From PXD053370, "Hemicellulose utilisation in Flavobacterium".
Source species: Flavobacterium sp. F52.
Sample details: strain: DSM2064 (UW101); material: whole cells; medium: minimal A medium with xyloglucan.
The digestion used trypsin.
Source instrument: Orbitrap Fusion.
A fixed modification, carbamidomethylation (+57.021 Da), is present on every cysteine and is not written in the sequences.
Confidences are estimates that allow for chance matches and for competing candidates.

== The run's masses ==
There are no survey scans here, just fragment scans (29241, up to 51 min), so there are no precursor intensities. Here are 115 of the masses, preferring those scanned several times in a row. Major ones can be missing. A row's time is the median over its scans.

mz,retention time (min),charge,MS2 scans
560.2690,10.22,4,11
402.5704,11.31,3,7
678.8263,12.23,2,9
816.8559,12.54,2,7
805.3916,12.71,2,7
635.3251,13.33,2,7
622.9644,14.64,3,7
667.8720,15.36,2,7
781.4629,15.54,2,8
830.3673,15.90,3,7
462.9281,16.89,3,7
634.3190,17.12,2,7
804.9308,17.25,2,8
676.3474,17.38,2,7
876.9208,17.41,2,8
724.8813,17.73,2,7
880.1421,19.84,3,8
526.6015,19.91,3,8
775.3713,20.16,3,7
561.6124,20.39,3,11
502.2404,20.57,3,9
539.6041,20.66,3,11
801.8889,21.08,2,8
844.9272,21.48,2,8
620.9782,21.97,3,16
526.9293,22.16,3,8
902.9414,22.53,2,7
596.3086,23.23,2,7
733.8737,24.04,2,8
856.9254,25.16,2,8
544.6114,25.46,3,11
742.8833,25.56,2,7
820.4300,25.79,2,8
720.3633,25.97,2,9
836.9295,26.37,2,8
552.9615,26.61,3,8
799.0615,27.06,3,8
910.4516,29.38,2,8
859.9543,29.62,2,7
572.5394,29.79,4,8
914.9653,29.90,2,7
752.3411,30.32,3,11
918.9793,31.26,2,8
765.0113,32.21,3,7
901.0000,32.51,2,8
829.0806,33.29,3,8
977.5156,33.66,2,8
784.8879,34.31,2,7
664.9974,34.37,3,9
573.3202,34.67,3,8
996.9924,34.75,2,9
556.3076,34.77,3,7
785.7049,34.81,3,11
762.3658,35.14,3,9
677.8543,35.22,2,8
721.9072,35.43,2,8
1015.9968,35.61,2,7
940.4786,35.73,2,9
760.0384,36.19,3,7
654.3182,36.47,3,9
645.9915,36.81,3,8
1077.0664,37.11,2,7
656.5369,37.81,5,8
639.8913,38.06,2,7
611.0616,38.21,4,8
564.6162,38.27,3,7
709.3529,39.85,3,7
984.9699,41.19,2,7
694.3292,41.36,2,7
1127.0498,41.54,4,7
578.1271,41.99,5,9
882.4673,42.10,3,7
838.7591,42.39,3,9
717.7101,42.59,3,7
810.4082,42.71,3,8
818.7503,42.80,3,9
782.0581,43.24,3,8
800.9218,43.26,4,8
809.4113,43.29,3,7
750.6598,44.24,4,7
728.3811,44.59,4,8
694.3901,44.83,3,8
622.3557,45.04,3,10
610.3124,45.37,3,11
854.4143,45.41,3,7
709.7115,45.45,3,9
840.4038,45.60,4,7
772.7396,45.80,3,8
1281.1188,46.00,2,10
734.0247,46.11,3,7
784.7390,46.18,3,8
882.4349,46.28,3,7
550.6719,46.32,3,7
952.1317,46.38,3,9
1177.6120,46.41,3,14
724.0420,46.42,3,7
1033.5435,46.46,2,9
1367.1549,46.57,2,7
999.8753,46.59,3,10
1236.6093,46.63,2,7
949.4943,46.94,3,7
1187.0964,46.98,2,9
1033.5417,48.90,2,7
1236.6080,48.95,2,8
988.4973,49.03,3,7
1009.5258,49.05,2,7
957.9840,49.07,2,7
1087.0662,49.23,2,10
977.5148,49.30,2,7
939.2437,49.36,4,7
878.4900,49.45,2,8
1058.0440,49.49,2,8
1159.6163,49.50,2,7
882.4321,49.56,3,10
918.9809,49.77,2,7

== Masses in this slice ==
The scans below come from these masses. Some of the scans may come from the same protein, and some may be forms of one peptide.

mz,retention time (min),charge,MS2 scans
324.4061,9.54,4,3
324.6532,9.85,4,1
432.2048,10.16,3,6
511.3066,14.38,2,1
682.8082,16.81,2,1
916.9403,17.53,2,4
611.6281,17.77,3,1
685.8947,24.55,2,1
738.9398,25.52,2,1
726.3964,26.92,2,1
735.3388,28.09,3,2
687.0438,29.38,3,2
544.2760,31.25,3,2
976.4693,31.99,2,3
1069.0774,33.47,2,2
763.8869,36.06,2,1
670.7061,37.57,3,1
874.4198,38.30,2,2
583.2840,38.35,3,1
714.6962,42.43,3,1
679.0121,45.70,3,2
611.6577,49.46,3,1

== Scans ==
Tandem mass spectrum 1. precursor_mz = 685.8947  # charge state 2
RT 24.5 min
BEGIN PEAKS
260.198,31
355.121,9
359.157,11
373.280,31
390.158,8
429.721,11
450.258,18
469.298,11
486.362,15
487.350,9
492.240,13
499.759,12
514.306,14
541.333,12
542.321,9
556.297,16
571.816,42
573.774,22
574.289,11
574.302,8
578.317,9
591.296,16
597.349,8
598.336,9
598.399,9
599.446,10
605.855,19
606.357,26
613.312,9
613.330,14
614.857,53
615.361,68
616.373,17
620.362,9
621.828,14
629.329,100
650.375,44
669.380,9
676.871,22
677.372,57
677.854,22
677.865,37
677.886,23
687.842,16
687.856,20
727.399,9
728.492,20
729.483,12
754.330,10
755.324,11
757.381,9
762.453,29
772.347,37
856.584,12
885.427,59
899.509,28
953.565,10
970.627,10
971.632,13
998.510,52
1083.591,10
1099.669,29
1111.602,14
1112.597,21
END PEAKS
First choice: AAEENKEIILLK
Certainty: high
Ion assignments: 260.198 [y2 +LK], 373.280 [y3 +L], 486.362 [y4 +I], 599.446 [y5 +I], 728.492 [y6 +E], 856.584 [y7 +K], 970.627 [y8 +N], 1099.669 [y9 +E], 614.857 [y10^2 +E], 650.375 [y11^2 +A], 772.347 [b7], 885.427 [b8 +I], 998.510 [b9 +I], 499.759 [b9^2], 1111.602 [b10 +L], 556.297 [b10^2], 541.333 [y9-18^2], 605.855 [y10-18^2], 754.330 [b7-18], 755.324 [b7-17], 469.298 [int EIIL], 606.357 [y10-18^2 13C], 615.361 [y10^2 13C]

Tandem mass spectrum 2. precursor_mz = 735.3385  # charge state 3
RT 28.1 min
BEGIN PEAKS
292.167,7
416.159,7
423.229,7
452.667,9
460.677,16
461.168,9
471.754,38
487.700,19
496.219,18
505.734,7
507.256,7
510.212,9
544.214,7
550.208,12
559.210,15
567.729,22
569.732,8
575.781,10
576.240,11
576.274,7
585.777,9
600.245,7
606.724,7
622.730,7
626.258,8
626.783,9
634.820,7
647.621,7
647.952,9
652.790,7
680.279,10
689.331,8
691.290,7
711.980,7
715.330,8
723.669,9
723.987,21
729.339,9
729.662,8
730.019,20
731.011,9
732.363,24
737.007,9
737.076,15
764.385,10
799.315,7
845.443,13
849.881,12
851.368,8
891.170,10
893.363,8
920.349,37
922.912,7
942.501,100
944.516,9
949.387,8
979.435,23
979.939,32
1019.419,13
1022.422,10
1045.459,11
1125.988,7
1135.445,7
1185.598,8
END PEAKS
First choice: DYHQFDNVDQPINNPYPK
Certainty: high
Source protein: DUF4254 domain-containing protein (BB050_01565, A0AAC9D1H2, Flavobacterium anhuiense)
Ion assignments: 732.363 [y6], 845.443 [y7 +I], 423.229 [y7^2], 942.501 [y8 +P], 471.754 [y8^2], 1185.598 [y10 +DQ], 416.159 [b3 +DYH], 544.214 [b4 +Q], 691.290 [b5 +F], 920.349 [b7 +DN], 460.677 [b7^2], 1019.419 [b8 +V], 510.212 [b8^2], 567.729 [b9^2 +D], 680.279 [b11^2 +QP], 715.330 [y6-17], 559.210 [b9-17^2], 729.339 [p-18^3], 729.662 [p-17^3]

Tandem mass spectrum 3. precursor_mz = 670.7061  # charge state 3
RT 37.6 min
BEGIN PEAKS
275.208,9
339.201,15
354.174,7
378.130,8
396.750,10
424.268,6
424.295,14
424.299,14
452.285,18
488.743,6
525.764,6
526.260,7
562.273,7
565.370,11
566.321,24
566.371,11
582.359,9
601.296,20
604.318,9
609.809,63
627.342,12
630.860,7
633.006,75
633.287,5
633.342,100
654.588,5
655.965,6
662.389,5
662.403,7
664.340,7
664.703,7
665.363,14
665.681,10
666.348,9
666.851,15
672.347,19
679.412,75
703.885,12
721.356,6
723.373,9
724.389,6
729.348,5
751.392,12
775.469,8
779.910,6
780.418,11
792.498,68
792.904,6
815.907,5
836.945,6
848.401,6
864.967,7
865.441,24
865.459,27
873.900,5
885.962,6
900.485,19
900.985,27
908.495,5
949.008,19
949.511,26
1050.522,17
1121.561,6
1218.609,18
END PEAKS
First choice: LPAGLINLPAGQNFDDVKK
Certainty: high
Ion assignments: 275.208 [y2 +KK], 751.392 [y6], 865.441 [y7 +N], 1050.522 [y9 +GQ], 525.764 [y9^2], 1121.561 [y10 +A], 1218.609 [y11 +P], 609.809 [y11^2], 666.348 [y12^2 +L], 723.373 [y13^2 +N], 779.910 [y14^2 +I], 864.967 [y16^2 +GL], 900.485 [y17^2 +A], 949.008 [y18^2 +P], 633.006 [y18^3], 339.201 [b4], 452.285 [b5 +L], 565.370 [b6 +I], 679.412 [b7 +N], 792.498 [b8 +L], 488.743 [y8-17^2], 601.296 [y11-17^2], 662.389 [b7-17], 775.469 [b8-17], 424.295 [a5], 664.703 [p-18^3], 354.174 [int PAGQ], 378.130 [int FDD], 633.342 [y18^3 13C], 666.851 [y12^2 13C], 900.985 [y17^2 13C], 949.511 [y18^2 13C]

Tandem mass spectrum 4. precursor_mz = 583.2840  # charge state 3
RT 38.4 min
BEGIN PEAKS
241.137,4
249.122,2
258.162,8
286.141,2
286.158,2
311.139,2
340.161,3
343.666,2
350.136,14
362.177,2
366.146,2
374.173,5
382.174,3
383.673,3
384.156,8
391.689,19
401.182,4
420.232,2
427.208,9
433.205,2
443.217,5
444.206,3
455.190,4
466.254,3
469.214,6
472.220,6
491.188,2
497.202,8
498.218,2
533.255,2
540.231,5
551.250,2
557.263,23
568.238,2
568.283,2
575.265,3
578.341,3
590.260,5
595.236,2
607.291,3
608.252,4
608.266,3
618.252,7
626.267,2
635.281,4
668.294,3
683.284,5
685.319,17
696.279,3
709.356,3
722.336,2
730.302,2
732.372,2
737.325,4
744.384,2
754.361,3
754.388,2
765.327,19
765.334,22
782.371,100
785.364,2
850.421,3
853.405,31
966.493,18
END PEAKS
First choice: WVDAYFLAPQNMHR
Certainty: high
Ion assignments: 443.217 [y3 +MHR], 557.263 [y4 +N], 685.319 [y5 +Q], 782.371 [y6 +P], 391.689 [y6^2], 853.405 [y7 +A], 427.208 [y7^2], 966.493 [y8 +L], 286.158 [b2 +WV], 401.182 [b3 +D], 472.220 [b4 +A], 635.281 [b5 +Y], 540.231 [y4-17], 668.294 [y5-17], 258.162 [a2], 607.291 [a5], 286.141 [int VDA], 311.139 [int YF], 340.161 [int PQN], 350.136 [int DAY], 382.174 [int AYF], 497.202 [int DAYF]

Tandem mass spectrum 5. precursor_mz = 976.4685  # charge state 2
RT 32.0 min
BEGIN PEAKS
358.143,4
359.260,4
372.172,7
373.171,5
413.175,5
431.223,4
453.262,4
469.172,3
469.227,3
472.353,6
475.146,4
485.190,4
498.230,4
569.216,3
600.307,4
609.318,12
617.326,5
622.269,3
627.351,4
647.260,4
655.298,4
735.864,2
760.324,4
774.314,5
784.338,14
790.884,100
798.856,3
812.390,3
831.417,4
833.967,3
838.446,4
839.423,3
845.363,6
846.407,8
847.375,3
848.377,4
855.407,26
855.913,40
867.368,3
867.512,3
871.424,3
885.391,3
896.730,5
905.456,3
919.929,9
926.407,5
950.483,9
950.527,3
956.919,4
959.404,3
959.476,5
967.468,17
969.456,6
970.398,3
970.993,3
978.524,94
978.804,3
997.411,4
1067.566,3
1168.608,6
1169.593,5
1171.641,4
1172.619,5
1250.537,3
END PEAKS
First choice: LEEPEGETSDYETIVIK
Certainty: high
Ion assignments: 359.260 [y3 +VIK], 472.353 [y4 +I], 1067.566 [y9], 1168.608 [y10 +T], 790.884 [y14^2], 855.407 [y15^2 +E], 919.929 [y16^2 +E], 372.172 [b3 +LEE], 469.227 [b4 +P], 655.298 [b6 +EG], 784.338 [b7 +E], 885.391 [b8 +T], 846.407 [y15-18^2], 867.368 [b8-18], 967.468 [p-18^2], 485.190 [int EEPE], 855.913 [y15^2 13C]

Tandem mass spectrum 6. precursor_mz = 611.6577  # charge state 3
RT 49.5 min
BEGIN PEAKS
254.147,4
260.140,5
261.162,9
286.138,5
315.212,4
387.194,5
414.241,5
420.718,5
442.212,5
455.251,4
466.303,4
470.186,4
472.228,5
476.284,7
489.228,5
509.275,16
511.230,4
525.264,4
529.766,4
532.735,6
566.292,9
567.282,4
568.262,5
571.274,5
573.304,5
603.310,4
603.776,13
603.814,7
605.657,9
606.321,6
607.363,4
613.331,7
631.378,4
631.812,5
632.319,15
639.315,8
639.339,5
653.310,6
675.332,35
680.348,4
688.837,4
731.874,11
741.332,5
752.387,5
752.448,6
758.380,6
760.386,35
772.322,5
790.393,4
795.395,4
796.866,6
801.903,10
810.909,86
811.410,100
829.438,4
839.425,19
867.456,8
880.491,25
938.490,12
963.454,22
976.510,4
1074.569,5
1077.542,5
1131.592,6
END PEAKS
First choice: VITGLSMGGHGALYLSTR
Certainty: high
Ion assignments: 476.284 [y4], 639.339 [y5 +Y], 880.491 [y8 +GAL], 509.275 [y9^2 +H], 1074.569 [y10 +G], 1131.592 [y11 +G], 566.292 [y11^2], 631.812 [y12^2 +M], 675.332 [y13^2 +S], 731.874 [y14^2 +L], 760.386 [y15^2 +G], 810.909 [y16^2 +T], 867.456 [y17^2 +I], 801.903 [y16-18^2], 466.303 [b5-18], 605.657 [p-18^3], 811.410 [y16^2 13C]
Likely also present: GVEVSLSYQNK (2+, m/z 612.31): 286.138 [b3], 752.387 [y6], 839.425 [y7], 938.490 [y8]

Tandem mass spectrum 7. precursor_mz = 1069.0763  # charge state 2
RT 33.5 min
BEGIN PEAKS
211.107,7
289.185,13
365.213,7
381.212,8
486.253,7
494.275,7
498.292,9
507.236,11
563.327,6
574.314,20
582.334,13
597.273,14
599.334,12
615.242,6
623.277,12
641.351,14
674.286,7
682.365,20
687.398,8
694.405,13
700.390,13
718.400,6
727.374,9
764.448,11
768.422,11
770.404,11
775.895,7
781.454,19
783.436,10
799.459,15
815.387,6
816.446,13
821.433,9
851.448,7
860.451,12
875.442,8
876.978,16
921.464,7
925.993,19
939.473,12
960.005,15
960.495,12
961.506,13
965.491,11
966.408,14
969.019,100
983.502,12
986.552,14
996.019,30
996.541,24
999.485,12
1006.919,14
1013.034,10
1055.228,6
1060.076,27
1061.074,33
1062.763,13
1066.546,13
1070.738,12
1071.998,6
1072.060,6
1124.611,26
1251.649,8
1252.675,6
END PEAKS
First choice: LSPSLTTVSQHGIEIGEVAAK
Certainty: high
Ion assignments: 289.185 [y3 +AAK], 574.314 [y6 +GEV], 687.398 [y7 +I], 816.446 [y8 +E], 986.552 [y10 +GI], 1251.649 [y12 +QH], 876.978 [y17^2], 969.019 [y19^2 +PS], 498.292 [b5], 599.334 [b6 +T], 700.390 [b7 +T], 799.459 [b8 +V], 875.442 [b17^2], 960.495 [b19^2 +VA], 996.019 [b20^2 +A], 960.005 [y19-18^2], 682.365 [b7-18], 781.454 [b8-18], 996.541 [b10-18], 1060.076 [p-18^2]

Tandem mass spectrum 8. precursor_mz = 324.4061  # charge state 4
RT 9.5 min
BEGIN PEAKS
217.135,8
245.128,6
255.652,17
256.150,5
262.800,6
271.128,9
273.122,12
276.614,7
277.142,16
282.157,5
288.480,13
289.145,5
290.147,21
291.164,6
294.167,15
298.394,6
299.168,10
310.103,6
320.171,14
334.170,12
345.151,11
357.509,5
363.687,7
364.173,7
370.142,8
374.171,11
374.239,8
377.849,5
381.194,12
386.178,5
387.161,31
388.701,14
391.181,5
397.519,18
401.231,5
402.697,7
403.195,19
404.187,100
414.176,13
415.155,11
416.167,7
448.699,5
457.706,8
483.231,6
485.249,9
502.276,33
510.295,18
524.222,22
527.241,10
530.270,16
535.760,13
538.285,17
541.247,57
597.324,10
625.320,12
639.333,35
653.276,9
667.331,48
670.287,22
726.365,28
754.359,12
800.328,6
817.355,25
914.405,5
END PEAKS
First choice: SHRPFEHNDR
Certainty: high
Ion assignments: 290.147 [y2 +DR], 404.187 [y3 +N], 541.247 [y4 +H], 271.128 [y4^2], 670.287 [y5 +E], 817.355 [y6 +F], 273.122 [y6^3], 914.405 [y7 +P], 457.706 [y7^2], 535.760 [y8^2 +R], 357.509 [y8^3], 403.195 [y9^3 +H], 381.194 [b3 +SHR], 625.320 [b5 +PF], 754.359 [b6 +E], 374.171 [b9^3 +HND], 386.178 [y3-18], 387.161 [y3-17], 524.222 [y4-17], 800.328 [y6-17], 448.699 [y7-18^2], 527.241 [y8-17^2], 364.173 [b3-17], 597.324 [a5], 726.365 [a6], 217.135 [int PF-28], 245.128 [int PF], 294.167 [int HR], 401.231 [int RPF], 414.176 [int FEH], 530.270 [int RPFE], 538.285 [int HRPF]

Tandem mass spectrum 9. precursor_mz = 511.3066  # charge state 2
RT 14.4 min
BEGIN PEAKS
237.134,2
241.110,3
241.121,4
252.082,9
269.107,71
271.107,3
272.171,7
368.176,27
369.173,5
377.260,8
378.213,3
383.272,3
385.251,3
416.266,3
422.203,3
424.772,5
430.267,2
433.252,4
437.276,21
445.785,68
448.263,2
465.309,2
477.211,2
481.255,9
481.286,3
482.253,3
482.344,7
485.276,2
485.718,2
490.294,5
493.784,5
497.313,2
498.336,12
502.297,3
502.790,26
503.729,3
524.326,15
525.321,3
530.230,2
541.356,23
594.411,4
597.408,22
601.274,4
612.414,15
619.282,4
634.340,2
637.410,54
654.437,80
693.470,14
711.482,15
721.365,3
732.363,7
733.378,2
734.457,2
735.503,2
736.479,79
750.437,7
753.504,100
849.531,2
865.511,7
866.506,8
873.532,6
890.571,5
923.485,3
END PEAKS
First choice: MHVIIRPR
Certainty: high
Source protein: PF03932 family protein CutC (cutC, A0A444VT43, Flavobacterium anhuiense)
Ion assignments: 272.171 [y2 +PR], 541.356 [y4 +IR], 654.437 [y5 +I], 753.504 [y6 +V], 377.260 [y6^2], 890.571 [y7 +H], 445.785 [y7^2], 269.107 [b2 +MH], 368.176 [b3 +V], 481.255 [b4 +I], 750.437 [b6 +IR], 524.326 [y4-17], 637.410 [y5-17], 736.479 [y6-17], 873.532 [y7-17], 437.276 [y7-17^2], 241.110 [a2], 502.297 [p-18^2], 502.790 [p-17^2], 237.134 [int HV], 482.344 [int VIIR]

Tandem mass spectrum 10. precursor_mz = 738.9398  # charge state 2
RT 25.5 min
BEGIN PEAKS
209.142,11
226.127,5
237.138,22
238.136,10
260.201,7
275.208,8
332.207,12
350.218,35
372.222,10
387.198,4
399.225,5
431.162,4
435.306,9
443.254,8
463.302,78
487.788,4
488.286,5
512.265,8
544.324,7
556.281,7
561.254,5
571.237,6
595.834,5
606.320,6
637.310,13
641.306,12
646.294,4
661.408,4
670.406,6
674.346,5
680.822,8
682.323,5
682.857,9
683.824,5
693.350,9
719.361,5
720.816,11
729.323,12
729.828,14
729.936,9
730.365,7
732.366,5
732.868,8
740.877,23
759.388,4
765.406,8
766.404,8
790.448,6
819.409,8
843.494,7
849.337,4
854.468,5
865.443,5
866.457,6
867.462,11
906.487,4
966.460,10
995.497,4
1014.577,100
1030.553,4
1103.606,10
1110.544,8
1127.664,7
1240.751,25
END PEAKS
First choice: HVLIPTEIAEVKK
Certainty: high
Ion assignments: 275.208 [y2 +KK], 1014.577 [y9], 1127.664 [y10 +I], 1240.751 [y11 +L], 670.406 [y12^2 +V], 237.138 [b2 +HV], 350.218 [b3 +L], 463.302 [b4 +I], 661.408 [b6 +PT], 790.448 [b7 +E], 487.788 [b9^2 +IA], 1103.606 [b10 +E], 332.207 [b3-18], 443.254 [b8-18^2], 209.142 [a2], 435.306 [a4], 729.936 [p-18^2], 488.286 [b9^2 13C]

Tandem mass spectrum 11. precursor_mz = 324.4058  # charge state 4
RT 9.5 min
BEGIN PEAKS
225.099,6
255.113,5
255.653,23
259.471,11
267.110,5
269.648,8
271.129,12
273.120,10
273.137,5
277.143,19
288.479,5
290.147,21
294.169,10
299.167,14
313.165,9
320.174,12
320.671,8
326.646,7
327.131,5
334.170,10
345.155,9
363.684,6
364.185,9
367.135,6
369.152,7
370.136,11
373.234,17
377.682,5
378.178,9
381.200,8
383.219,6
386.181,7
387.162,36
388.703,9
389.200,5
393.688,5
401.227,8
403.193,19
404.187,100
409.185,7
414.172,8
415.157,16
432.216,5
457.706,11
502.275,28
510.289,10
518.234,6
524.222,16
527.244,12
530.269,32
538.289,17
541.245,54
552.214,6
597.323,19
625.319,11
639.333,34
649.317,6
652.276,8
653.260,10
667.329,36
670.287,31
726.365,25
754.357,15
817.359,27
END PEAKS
Same precursor as scan 8 and at about the same time. Recurring here: that scan's y3, y4, y4^2, y5, y6, y6^3, y7^2 and y9^3.
First choice: SHRPFEHNDR
Certainty: high
Ion assignments: 290.147 [y2 +DR], 404.187 [y3 +N], 541.245 [y4 +H], 271.129 [y4^2], 670.287 [y5 +E], 817.359 [y6 +F], 409.185 [y6^2], 273.120 [y6^3], 457.706 [y7^2 +P], 403.193 [y9^3 +HR], 225.099 [b2 +SH], 381.200 [b3 +R], 625.319 [b5 +PF], 313.165 [b5^2], 754.357 [b6 +E], 377.682 [b6^2], 386.181 [y3-18], 387.162 [y3-17], 524.222 [y4-17], 652.276 [y5-18], 653.260 [y5-17], 326.646 [y5-18^2], 327.131 [y5-17^2], 527.244 [y8-17^2], 597.323 [a5], 726.365 [a6], 267.110 [int EH], 367.135 [int HND], 401.227 [int RPF], 414.172 [int FEH], 530.269 [int RPFE], 538.289 [int HRPF]

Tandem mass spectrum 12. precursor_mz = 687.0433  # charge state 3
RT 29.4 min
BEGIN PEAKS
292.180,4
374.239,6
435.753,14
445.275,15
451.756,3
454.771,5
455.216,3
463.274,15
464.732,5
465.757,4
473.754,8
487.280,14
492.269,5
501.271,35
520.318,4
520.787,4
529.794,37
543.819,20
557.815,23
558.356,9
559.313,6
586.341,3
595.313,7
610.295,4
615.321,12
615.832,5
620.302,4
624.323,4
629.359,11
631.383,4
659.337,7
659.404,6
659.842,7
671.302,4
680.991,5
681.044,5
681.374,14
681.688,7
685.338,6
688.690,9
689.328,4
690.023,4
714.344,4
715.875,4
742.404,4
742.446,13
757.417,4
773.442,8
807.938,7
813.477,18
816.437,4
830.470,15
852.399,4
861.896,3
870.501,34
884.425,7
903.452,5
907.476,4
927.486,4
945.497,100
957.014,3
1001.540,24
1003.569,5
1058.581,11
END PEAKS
First choice: KKGDTVLAGMIN(deam)GNTIAQVK
Certainty: high
Ion assignments: 374.239 [y3 +QVK], 445.275 [y4 +A], 558.356 [y5 +I], 659.404 [y6 +T], 773.442 [y7 +N], 830.470 [y8 +G], 945.497 [y9 +N(deam)], 1058.581 [y10 +I], 529.794 [y10^2], 595.313 [y11^2 +M], 659.337 [y13^2 +AG], 715.875 [y14^2 +L], 629.359 [b6], 742.446 [b7 +L], 813.477 [b8 +A], 870.501 [b9 +G], 435.753 [b9^2], 1001.540 [b10 +M], 501.271 [b10^2], 557.815 [b11^2 +I], 615.321 [b12^2 +N(deam)], 807.938 [b16^2], 907.476 [b18^2 +AQ], 957.014 [b19^2 +V], 927.486 [y9-18], 464.732 [y9-17^2], 520.787 [y10-18^2], 492.269 [b10-18^2], 681.044 [p-18^3], 681.374 [p-17^3], 659.842 [y13^2 13C]

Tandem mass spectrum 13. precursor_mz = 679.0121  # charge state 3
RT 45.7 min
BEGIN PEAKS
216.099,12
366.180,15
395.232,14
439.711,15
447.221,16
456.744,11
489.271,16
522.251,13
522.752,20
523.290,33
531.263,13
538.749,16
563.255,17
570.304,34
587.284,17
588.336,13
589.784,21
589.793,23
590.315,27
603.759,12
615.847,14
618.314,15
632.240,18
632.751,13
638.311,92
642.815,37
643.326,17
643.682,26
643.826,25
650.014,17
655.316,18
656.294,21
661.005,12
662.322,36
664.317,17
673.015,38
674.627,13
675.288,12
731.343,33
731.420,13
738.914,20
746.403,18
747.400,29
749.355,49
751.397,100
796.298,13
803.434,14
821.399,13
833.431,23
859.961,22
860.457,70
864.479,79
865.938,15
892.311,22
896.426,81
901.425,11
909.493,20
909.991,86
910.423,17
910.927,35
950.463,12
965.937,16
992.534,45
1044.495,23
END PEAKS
First choice: RDQYVSFFQLLDQFTK
Certainty: high
Ion assignments: 395.232 [y3 +FTK], 523.290 [y4 +Q], 638.311 [y5 +D], 751.397 [y6 +L], 864.479 [y7 +L], 992.534 [y8 +Q], 570.304 [y9^2 +F], 563.255 [b4], 662.322 [b5 +V], 749.355 [b6 +S], 896.426 [b7 +F], 522.251 [b8^2 +F], 642.815 [b10^2 +QL], 731.343 [b6-18], 366.180 [b6-18^2], 439.711 [b7-18^2], 673.015 [p-18^3]

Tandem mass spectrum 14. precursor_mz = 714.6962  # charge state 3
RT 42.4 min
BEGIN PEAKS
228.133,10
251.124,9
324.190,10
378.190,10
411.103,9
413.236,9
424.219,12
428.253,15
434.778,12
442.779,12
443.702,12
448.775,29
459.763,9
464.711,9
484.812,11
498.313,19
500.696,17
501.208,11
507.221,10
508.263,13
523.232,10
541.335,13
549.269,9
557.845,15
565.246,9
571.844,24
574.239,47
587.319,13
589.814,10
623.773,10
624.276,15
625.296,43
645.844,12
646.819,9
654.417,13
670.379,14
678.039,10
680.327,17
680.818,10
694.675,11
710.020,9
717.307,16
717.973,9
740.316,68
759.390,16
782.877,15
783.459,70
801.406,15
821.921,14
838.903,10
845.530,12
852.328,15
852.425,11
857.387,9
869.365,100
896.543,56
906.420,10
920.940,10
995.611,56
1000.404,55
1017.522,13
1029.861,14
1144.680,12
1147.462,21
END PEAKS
First choice: IKDAIIELVFMEDSNNYK
Certainty: high
Ion assignments: 424.219 [y3 +NYK], 625.296 [y5 +SN], 740.316 [y6 +D], 869.365 [y7 +E], 1000.404 [y8 +M], 1147.462 [y9 +F], 574.239 [y9^2], 623.773 [y10^2 +V], 428.253 [b4], 541.335 [b5 +I], 654.417 [b6 +I], 783.459 [b7 +E], 896.543 [b8 +L], 448.775 [b8^2], 995.611 [b9 +V], 498.313 [b9^2], 571.844 [b10^2 +F], 759.390 [b13^2 +MED], 852.328 [y7-17], 413.236 [int DAII], 624.276 [y10^2 13C]

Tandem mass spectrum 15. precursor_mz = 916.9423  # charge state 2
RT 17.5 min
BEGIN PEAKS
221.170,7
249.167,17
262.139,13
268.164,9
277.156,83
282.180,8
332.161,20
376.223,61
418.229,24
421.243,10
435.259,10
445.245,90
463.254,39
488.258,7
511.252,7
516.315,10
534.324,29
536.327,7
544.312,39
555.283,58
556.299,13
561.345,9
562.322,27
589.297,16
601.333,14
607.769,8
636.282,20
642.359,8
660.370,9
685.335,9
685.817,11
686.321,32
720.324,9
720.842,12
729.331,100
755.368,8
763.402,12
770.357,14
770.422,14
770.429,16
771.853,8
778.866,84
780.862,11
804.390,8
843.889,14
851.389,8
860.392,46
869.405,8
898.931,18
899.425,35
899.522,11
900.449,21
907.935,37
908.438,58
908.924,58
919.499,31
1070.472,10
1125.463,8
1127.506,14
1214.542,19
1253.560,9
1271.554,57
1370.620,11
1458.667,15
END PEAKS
First choice: IYVSVGSGSNNAEHGVDK
Certainty: high
Ion assignments: 262.139 [y2 +DK], 418.229 [y4 +GV], 555.283 [y5 +H], 755.368 [y7 +AE], 869.405 [y8 +N], 1070.472 [y10 +SN], 1127.506 [y11 +G], 1214.542 [y12 +S], 607.769 [y12^2], 1271.554 [y13 +G], 636.282 [y13^2], 1370.620 [y14 +V], 685.817 [y14^2], 729.331 [y15^2 +S], 778.866 [y16^2 +V], 860.392 [y17^2 +Y], 277.156 [b2 +IY], 376.223 [b3 +V], 463.254 [b4 +S], 562.322 [b5 +V], 763.402 [b8 +GSG], 843.889 [b17^2], 851.389 [y8-18], 1253.560 [y13-18], 720.324 [y15-18^2], 770.357 [y16-17^2], 445.245 [b4-18], 544.312 [b5-18], 601.333 [b6-18], 435.259 [a4], 534.324 [a5], 907.935 [p-18^2], 908.438 [p-17^2]

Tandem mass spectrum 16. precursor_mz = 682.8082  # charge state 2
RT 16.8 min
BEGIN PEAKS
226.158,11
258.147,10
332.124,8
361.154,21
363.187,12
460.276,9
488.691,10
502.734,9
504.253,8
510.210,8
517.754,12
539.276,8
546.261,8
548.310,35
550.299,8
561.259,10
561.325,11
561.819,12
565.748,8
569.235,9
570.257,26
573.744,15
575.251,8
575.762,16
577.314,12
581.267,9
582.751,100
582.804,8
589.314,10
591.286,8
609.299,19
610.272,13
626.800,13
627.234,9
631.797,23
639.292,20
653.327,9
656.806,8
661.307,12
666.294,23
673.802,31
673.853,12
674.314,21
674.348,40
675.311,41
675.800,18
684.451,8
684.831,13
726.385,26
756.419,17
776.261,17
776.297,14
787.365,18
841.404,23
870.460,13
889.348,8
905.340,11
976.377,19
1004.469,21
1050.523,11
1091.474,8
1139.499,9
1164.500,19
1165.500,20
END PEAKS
First choice: SICYDHEALEK
Certainty: high
Ion assignments: 460.276 [y4], 589.314 [y5 +E], 726.385 [y6 +H], 841.404 [y7 +D], 1004.469 [y8 +Y], 502.734 [y8^2], 1164.500 [y9 +C], 582.751 [y9^2], 639.292 [y10^2 +I], 361.154 [b3 +SIC], 776.297 [b6 +YDH], 905.340 [b7 +E], 976.377 [b8 +A], 488.691 [b8^2], 258.147 [y2-18], 573.744 [y9-18^2], 673.802 [p-18^2], 1165.500 [y9 13C]

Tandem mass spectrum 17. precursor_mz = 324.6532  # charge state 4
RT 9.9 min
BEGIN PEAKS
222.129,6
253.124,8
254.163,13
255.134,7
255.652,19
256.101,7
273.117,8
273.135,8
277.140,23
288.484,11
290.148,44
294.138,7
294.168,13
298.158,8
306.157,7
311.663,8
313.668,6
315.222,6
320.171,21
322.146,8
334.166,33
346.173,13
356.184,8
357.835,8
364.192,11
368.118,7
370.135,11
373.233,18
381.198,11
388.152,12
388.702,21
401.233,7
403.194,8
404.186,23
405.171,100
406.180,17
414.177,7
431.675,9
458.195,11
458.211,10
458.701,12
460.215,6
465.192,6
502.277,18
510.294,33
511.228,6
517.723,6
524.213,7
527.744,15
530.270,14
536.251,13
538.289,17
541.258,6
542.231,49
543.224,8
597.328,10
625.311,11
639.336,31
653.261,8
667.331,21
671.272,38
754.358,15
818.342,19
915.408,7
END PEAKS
Against scan 8, the neutral mass is about 0.99 Da heavier. The peaks in common include that scan's b3, b5, b6 and y2. Shifted by that mass, divided by the ion's charge: scan 8's y3 to 405.171, y4 to 542.231, y5 to 671.272, y6 to 818.342, y7^2 to 458.195.
First choice: SHRPFEHN(deam)DR
Certainty: high
Ion assignments: 290.148 [y2 +DR], 405.171 [y3 +N(deam)], 542.231 [y4 +H], 671.272 [y5 +E], 818.342 [y6 +F], 458.195 [y7^2 +P], 536.251 [y8^2 +R], 357.835 [y8^3], 381.198 [b3 +SHR], 625.311 [b5 +PF], 754.358 [b6 +E], 273.117 [y2-17], 388.152 [y3-17], 524.213 [y4-18], 653.261 [y5-18], 527.744 [y8-17^2], 368.118 [int HN(deam)D], 414.177 [int FEH], 511.228 [int PFEH], 530.270 [int RPFE], 538.289 [int HRPF], 458.701 [y7^2 13C]

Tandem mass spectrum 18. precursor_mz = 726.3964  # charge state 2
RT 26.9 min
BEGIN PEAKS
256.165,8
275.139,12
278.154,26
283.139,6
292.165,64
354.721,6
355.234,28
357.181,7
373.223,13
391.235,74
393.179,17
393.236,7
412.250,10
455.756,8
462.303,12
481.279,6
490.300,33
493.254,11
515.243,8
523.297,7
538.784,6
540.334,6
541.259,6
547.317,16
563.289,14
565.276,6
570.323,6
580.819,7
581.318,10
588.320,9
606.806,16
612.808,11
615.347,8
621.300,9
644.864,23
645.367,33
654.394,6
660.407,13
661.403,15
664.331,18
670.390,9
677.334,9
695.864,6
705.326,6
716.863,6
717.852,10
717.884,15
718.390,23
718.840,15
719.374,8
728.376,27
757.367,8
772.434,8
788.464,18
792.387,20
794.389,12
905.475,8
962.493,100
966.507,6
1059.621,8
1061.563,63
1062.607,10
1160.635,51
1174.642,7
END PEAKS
First choice: YKVVGLQTAVDMK
Certainty: high
Source protein: Aspartate-semialdehyde dehydrogenase (asd, A0A444W2M9, Flavobacterium anhuiense)
Ion assignments: 278.154 [y2 +MK], 393.179 [y3 +D], 563.289 [y5 +AV], 664.331 [y6 +T], 792.387 [y7 +Q], 905.475 [y8 +L], 962.493 [y9 +G], 1061.563 [y10 +V], 1160.635 [y11 +V], 580.819 [y11^2], 644.864 [y12^2 +K], 292.165 [b2 +YK], 391.235 [b3 +V], 490.300 [b4 +V], 547.317 [b5 +G], 660.407 [b6 +L], 788.464 [b7 +Q], 1059.621 [b10 +TAV], 1174.642 [b11 +D], 275.139 [b2-17], 373.223 [b3-18], 462.303 [a4], 717.884 [p-17^2], 256.165 [int VVG], 645.367 [y12^2 13C], 718.390 [p-17^2 13C]

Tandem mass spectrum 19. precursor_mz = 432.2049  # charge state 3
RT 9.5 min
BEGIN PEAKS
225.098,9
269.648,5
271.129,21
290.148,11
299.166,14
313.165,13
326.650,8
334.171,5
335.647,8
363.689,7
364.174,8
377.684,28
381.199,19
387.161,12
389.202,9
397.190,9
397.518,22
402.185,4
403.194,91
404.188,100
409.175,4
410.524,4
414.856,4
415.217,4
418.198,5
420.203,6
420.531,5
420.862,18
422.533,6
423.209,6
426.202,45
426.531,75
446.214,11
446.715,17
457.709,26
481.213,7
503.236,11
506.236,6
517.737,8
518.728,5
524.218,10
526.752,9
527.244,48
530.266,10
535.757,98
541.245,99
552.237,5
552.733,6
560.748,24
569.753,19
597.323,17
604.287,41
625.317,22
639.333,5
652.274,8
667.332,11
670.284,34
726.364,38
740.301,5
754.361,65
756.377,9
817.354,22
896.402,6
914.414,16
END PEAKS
Same neutral mass as scan 11, in a different charge state and at about the same time. Recurring here: that scan's y3, y4, y4^2, y5, y6, y6^2, y7^2 and y9^3.
First choice: SHRPFEHNDR
Certainty: high
Ion assignments: 290.148 [y2 +DR], 404.188 [y3 +N], 541.245 [y4 +H], 271.129 [y4^2], 670.284 [y5 +E], 335.647 [y5^2], 817.354 [y6 +F], 409.175 [y6^2], 914.414 [y7 +P], 457.709 [y7^2], 535.757 [y8^2 +R], 604.287 [y9^2 +H], 403.194 [y9^3], 225.098 [b2 +SH], 381.199 [b3 +R], 625.317 [b5 +PF], 313.165 [b5^2], 754.361 [b6 +E], 377.684 [b6^2], 446.214 [b7^2 +H], 503.236 [b8^2 +N], 560.748 [b9^2 +D], 387.161 [y3-17], 524.218 [y4-17], 652.274 [y5-18], 896.402 [y7-18], 526.752 [y8-18^2], 527.244 [y8-17^2], 364.174 [b3-17], 552.237 [b9-17^2], 597.323 [a5], 726.364 [a6], 426.202 [p-18^3], 426.531 [p-17^3], 740.301 [int PFEHND], 552.733 [b9-17^2 13C]

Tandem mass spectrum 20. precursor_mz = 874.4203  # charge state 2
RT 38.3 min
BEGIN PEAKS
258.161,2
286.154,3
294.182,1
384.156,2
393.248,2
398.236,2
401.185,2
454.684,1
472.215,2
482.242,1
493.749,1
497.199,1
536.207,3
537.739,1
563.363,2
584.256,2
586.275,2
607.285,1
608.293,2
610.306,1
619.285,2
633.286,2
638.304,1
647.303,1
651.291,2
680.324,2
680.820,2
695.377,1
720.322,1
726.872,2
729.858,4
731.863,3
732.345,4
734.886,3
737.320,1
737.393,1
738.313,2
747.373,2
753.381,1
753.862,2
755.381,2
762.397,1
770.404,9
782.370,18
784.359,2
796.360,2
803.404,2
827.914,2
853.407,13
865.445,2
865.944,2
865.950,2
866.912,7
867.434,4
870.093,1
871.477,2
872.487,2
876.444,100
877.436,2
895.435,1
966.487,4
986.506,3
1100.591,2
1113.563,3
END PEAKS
The same neutral mass as scan 4, in a different charge state and at about the same time. The peaks in common include scan 4's b2, b3, b4, y6 and y7.
First choice: WVDAYFLAPQNMHR
Certainty: fairly high
Ion assignments: 782.370 [y6], 853.407 [y7 +A], 1113.563 [y9 +FL], 286.154 [b2 +WV], 401.185 [b3 +D], 472.215 [b4 +A], 895.435 [b7 +YFL], 877.436 [b7-18], 258.161 [a2], 867.434 [a7]

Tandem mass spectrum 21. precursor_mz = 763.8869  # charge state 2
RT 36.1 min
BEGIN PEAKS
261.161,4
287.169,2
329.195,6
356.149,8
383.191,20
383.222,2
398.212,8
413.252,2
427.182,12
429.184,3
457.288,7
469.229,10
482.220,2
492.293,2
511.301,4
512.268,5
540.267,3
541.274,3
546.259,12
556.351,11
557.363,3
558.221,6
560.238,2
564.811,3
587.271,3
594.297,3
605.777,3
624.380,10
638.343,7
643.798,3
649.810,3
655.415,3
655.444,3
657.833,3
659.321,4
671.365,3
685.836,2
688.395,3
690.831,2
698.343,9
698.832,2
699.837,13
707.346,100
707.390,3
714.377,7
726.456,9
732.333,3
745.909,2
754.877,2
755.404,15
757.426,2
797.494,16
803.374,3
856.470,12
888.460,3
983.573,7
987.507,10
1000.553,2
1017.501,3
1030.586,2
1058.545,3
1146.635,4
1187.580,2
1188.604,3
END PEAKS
First choice: IPEEAMTMILHGGK
Certainty: high
Ion assignments: 398.212 [y4], 511.301 [y5 +L], 624.380 [y6 +I], 856.470 [y8 +TM], 987.507 [y9 +M], 1058.545 [y10 +A], 1187.580 [y11 +E], 594.297 [y11^2], 707.346 [y13^2 +PE], 469.229 [b4], 540.267 [b5 +A], 690.831 [b13^2], 649.810 [y12-18^2], 698.343 [y13-18^2], 698.832 [y13-17^2], 512.268 [a5], 754.877 [p-18^2], 427.182 [int PEEA], 558.221 [int PEEAM]

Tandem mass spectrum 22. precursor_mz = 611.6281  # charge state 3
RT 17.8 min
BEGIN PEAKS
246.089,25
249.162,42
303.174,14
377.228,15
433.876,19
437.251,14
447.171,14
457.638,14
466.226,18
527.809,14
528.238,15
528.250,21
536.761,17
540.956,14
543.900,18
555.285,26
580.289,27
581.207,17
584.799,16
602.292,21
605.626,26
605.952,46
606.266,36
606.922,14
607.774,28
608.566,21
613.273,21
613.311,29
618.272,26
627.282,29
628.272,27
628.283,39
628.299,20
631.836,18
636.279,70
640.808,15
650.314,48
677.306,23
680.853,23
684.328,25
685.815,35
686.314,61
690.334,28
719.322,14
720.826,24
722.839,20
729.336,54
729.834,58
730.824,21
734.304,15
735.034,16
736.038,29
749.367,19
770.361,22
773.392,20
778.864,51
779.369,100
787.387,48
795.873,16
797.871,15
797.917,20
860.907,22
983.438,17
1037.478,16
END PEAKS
Same neutral mass as scan 15, at another charge and at about the same time. The peaks in common include scan 15's y5, y12^2, y13^2, y14^2, y15^2 and y16^2.
First choice: IYVSVGSGSNNAEHGVDK
Certainty: fairly high
Ion assignments: 555.285 [y5], 684.328 [y6 +E], 983.438 [y9 +NNA], 607.774 [y12^2 +SGS], 636.279 [y13^2 +G], 685.815 [y14^2 +V], 729.336 [y15^2 +S], 778.864 [y16^2 +V], 627.282 [y13-18^2], 677.306 [y14-17^2], 249.162 [a2], 605.626 [p-18^3], 605.952 [p-17^3], 729.834 [y15^2 13C]

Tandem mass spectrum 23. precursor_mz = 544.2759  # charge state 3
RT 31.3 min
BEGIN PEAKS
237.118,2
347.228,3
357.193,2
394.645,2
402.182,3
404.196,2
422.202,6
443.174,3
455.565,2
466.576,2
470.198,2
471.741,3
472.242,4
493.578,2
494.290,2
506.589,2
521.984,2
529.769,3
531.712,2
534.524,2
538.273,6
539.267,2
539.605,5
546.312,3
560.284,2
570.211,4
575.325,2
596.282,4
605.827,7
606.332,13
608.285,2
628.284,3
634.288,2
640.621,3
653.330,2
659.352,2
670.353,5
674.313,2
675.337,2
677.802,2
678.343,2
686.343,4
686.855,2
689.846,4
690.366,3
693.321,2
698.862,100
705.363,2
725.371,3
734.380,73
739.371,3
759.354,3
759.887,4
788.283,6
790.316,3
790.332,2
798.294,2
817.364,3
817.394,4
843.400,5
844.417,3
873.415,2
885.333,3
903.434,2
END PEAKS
First choice: YAGEANREFVFSIK
Certainty: fairly high
Ion assignments: 347.228 [y3 +SIK], 494.290 [y4 +F], 605.827 [y10^2], 670.353 [y11^2 +E], 698.862 [y12^2 +G], 734.380 [y13^2 +A], 725.371 [y13-18^2], 634.288 [b11-17^2], 677.802 [b12-17^2], 538.273 [p-18^3]

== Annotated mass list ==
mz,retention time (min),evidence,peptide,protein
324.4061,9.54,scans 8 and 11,SHRPFEHNDR,-
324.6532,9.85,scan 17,SHRPFEHN(deam)DR,-
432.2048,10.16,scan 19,SHRPFEHNDR,-
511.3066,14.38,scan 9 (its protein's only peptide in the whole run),MHVIIRPR,cutC (rests on one peptide)
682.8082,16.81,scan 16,SICYDHEALEK,-
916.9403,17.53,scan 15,IYVSVGSGSNNAEHGVDK,-
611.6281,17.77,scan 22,IYVSVGSGSNNAEHGVDK,-
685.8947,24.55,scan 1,AAEENKEIILLK,-
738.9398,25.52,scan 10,HVLIPTEIAEVKK,-
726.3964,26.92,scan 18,YKVVGLQTAVDMK,asd
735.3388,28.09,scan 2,DYHQFDNVDQPINNPYPK,DUF4254 domain-containing protein (A0AAC9D1H2)
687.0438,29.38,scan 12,KKGDTVLAGMIN(deam)GNTIAQVK,-
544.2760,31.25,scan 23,YAGEANREFVFSIK,-
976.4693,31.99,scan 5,LEEPEGETSDYETIVIK,-
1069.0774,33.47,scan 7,LSPSLTTVSQHGIEIGEVAAK,-
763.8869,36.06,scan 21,IPEEAMTMILHGGK,-
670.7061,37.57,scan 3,LPAGLINLPAGQNFDDVKK,-
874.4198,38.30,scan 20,WVDAYFLAPQNMHR,-
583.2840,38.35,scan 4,WVDAYFLAPQNMHR,-
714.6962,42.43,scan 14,IKDAIIELVFMEDSNNYK,-
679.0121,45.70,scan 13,RDQYVSFFQLLDQFTK,-
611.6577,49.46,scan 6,VITGLSMGGHGALYLSTR,-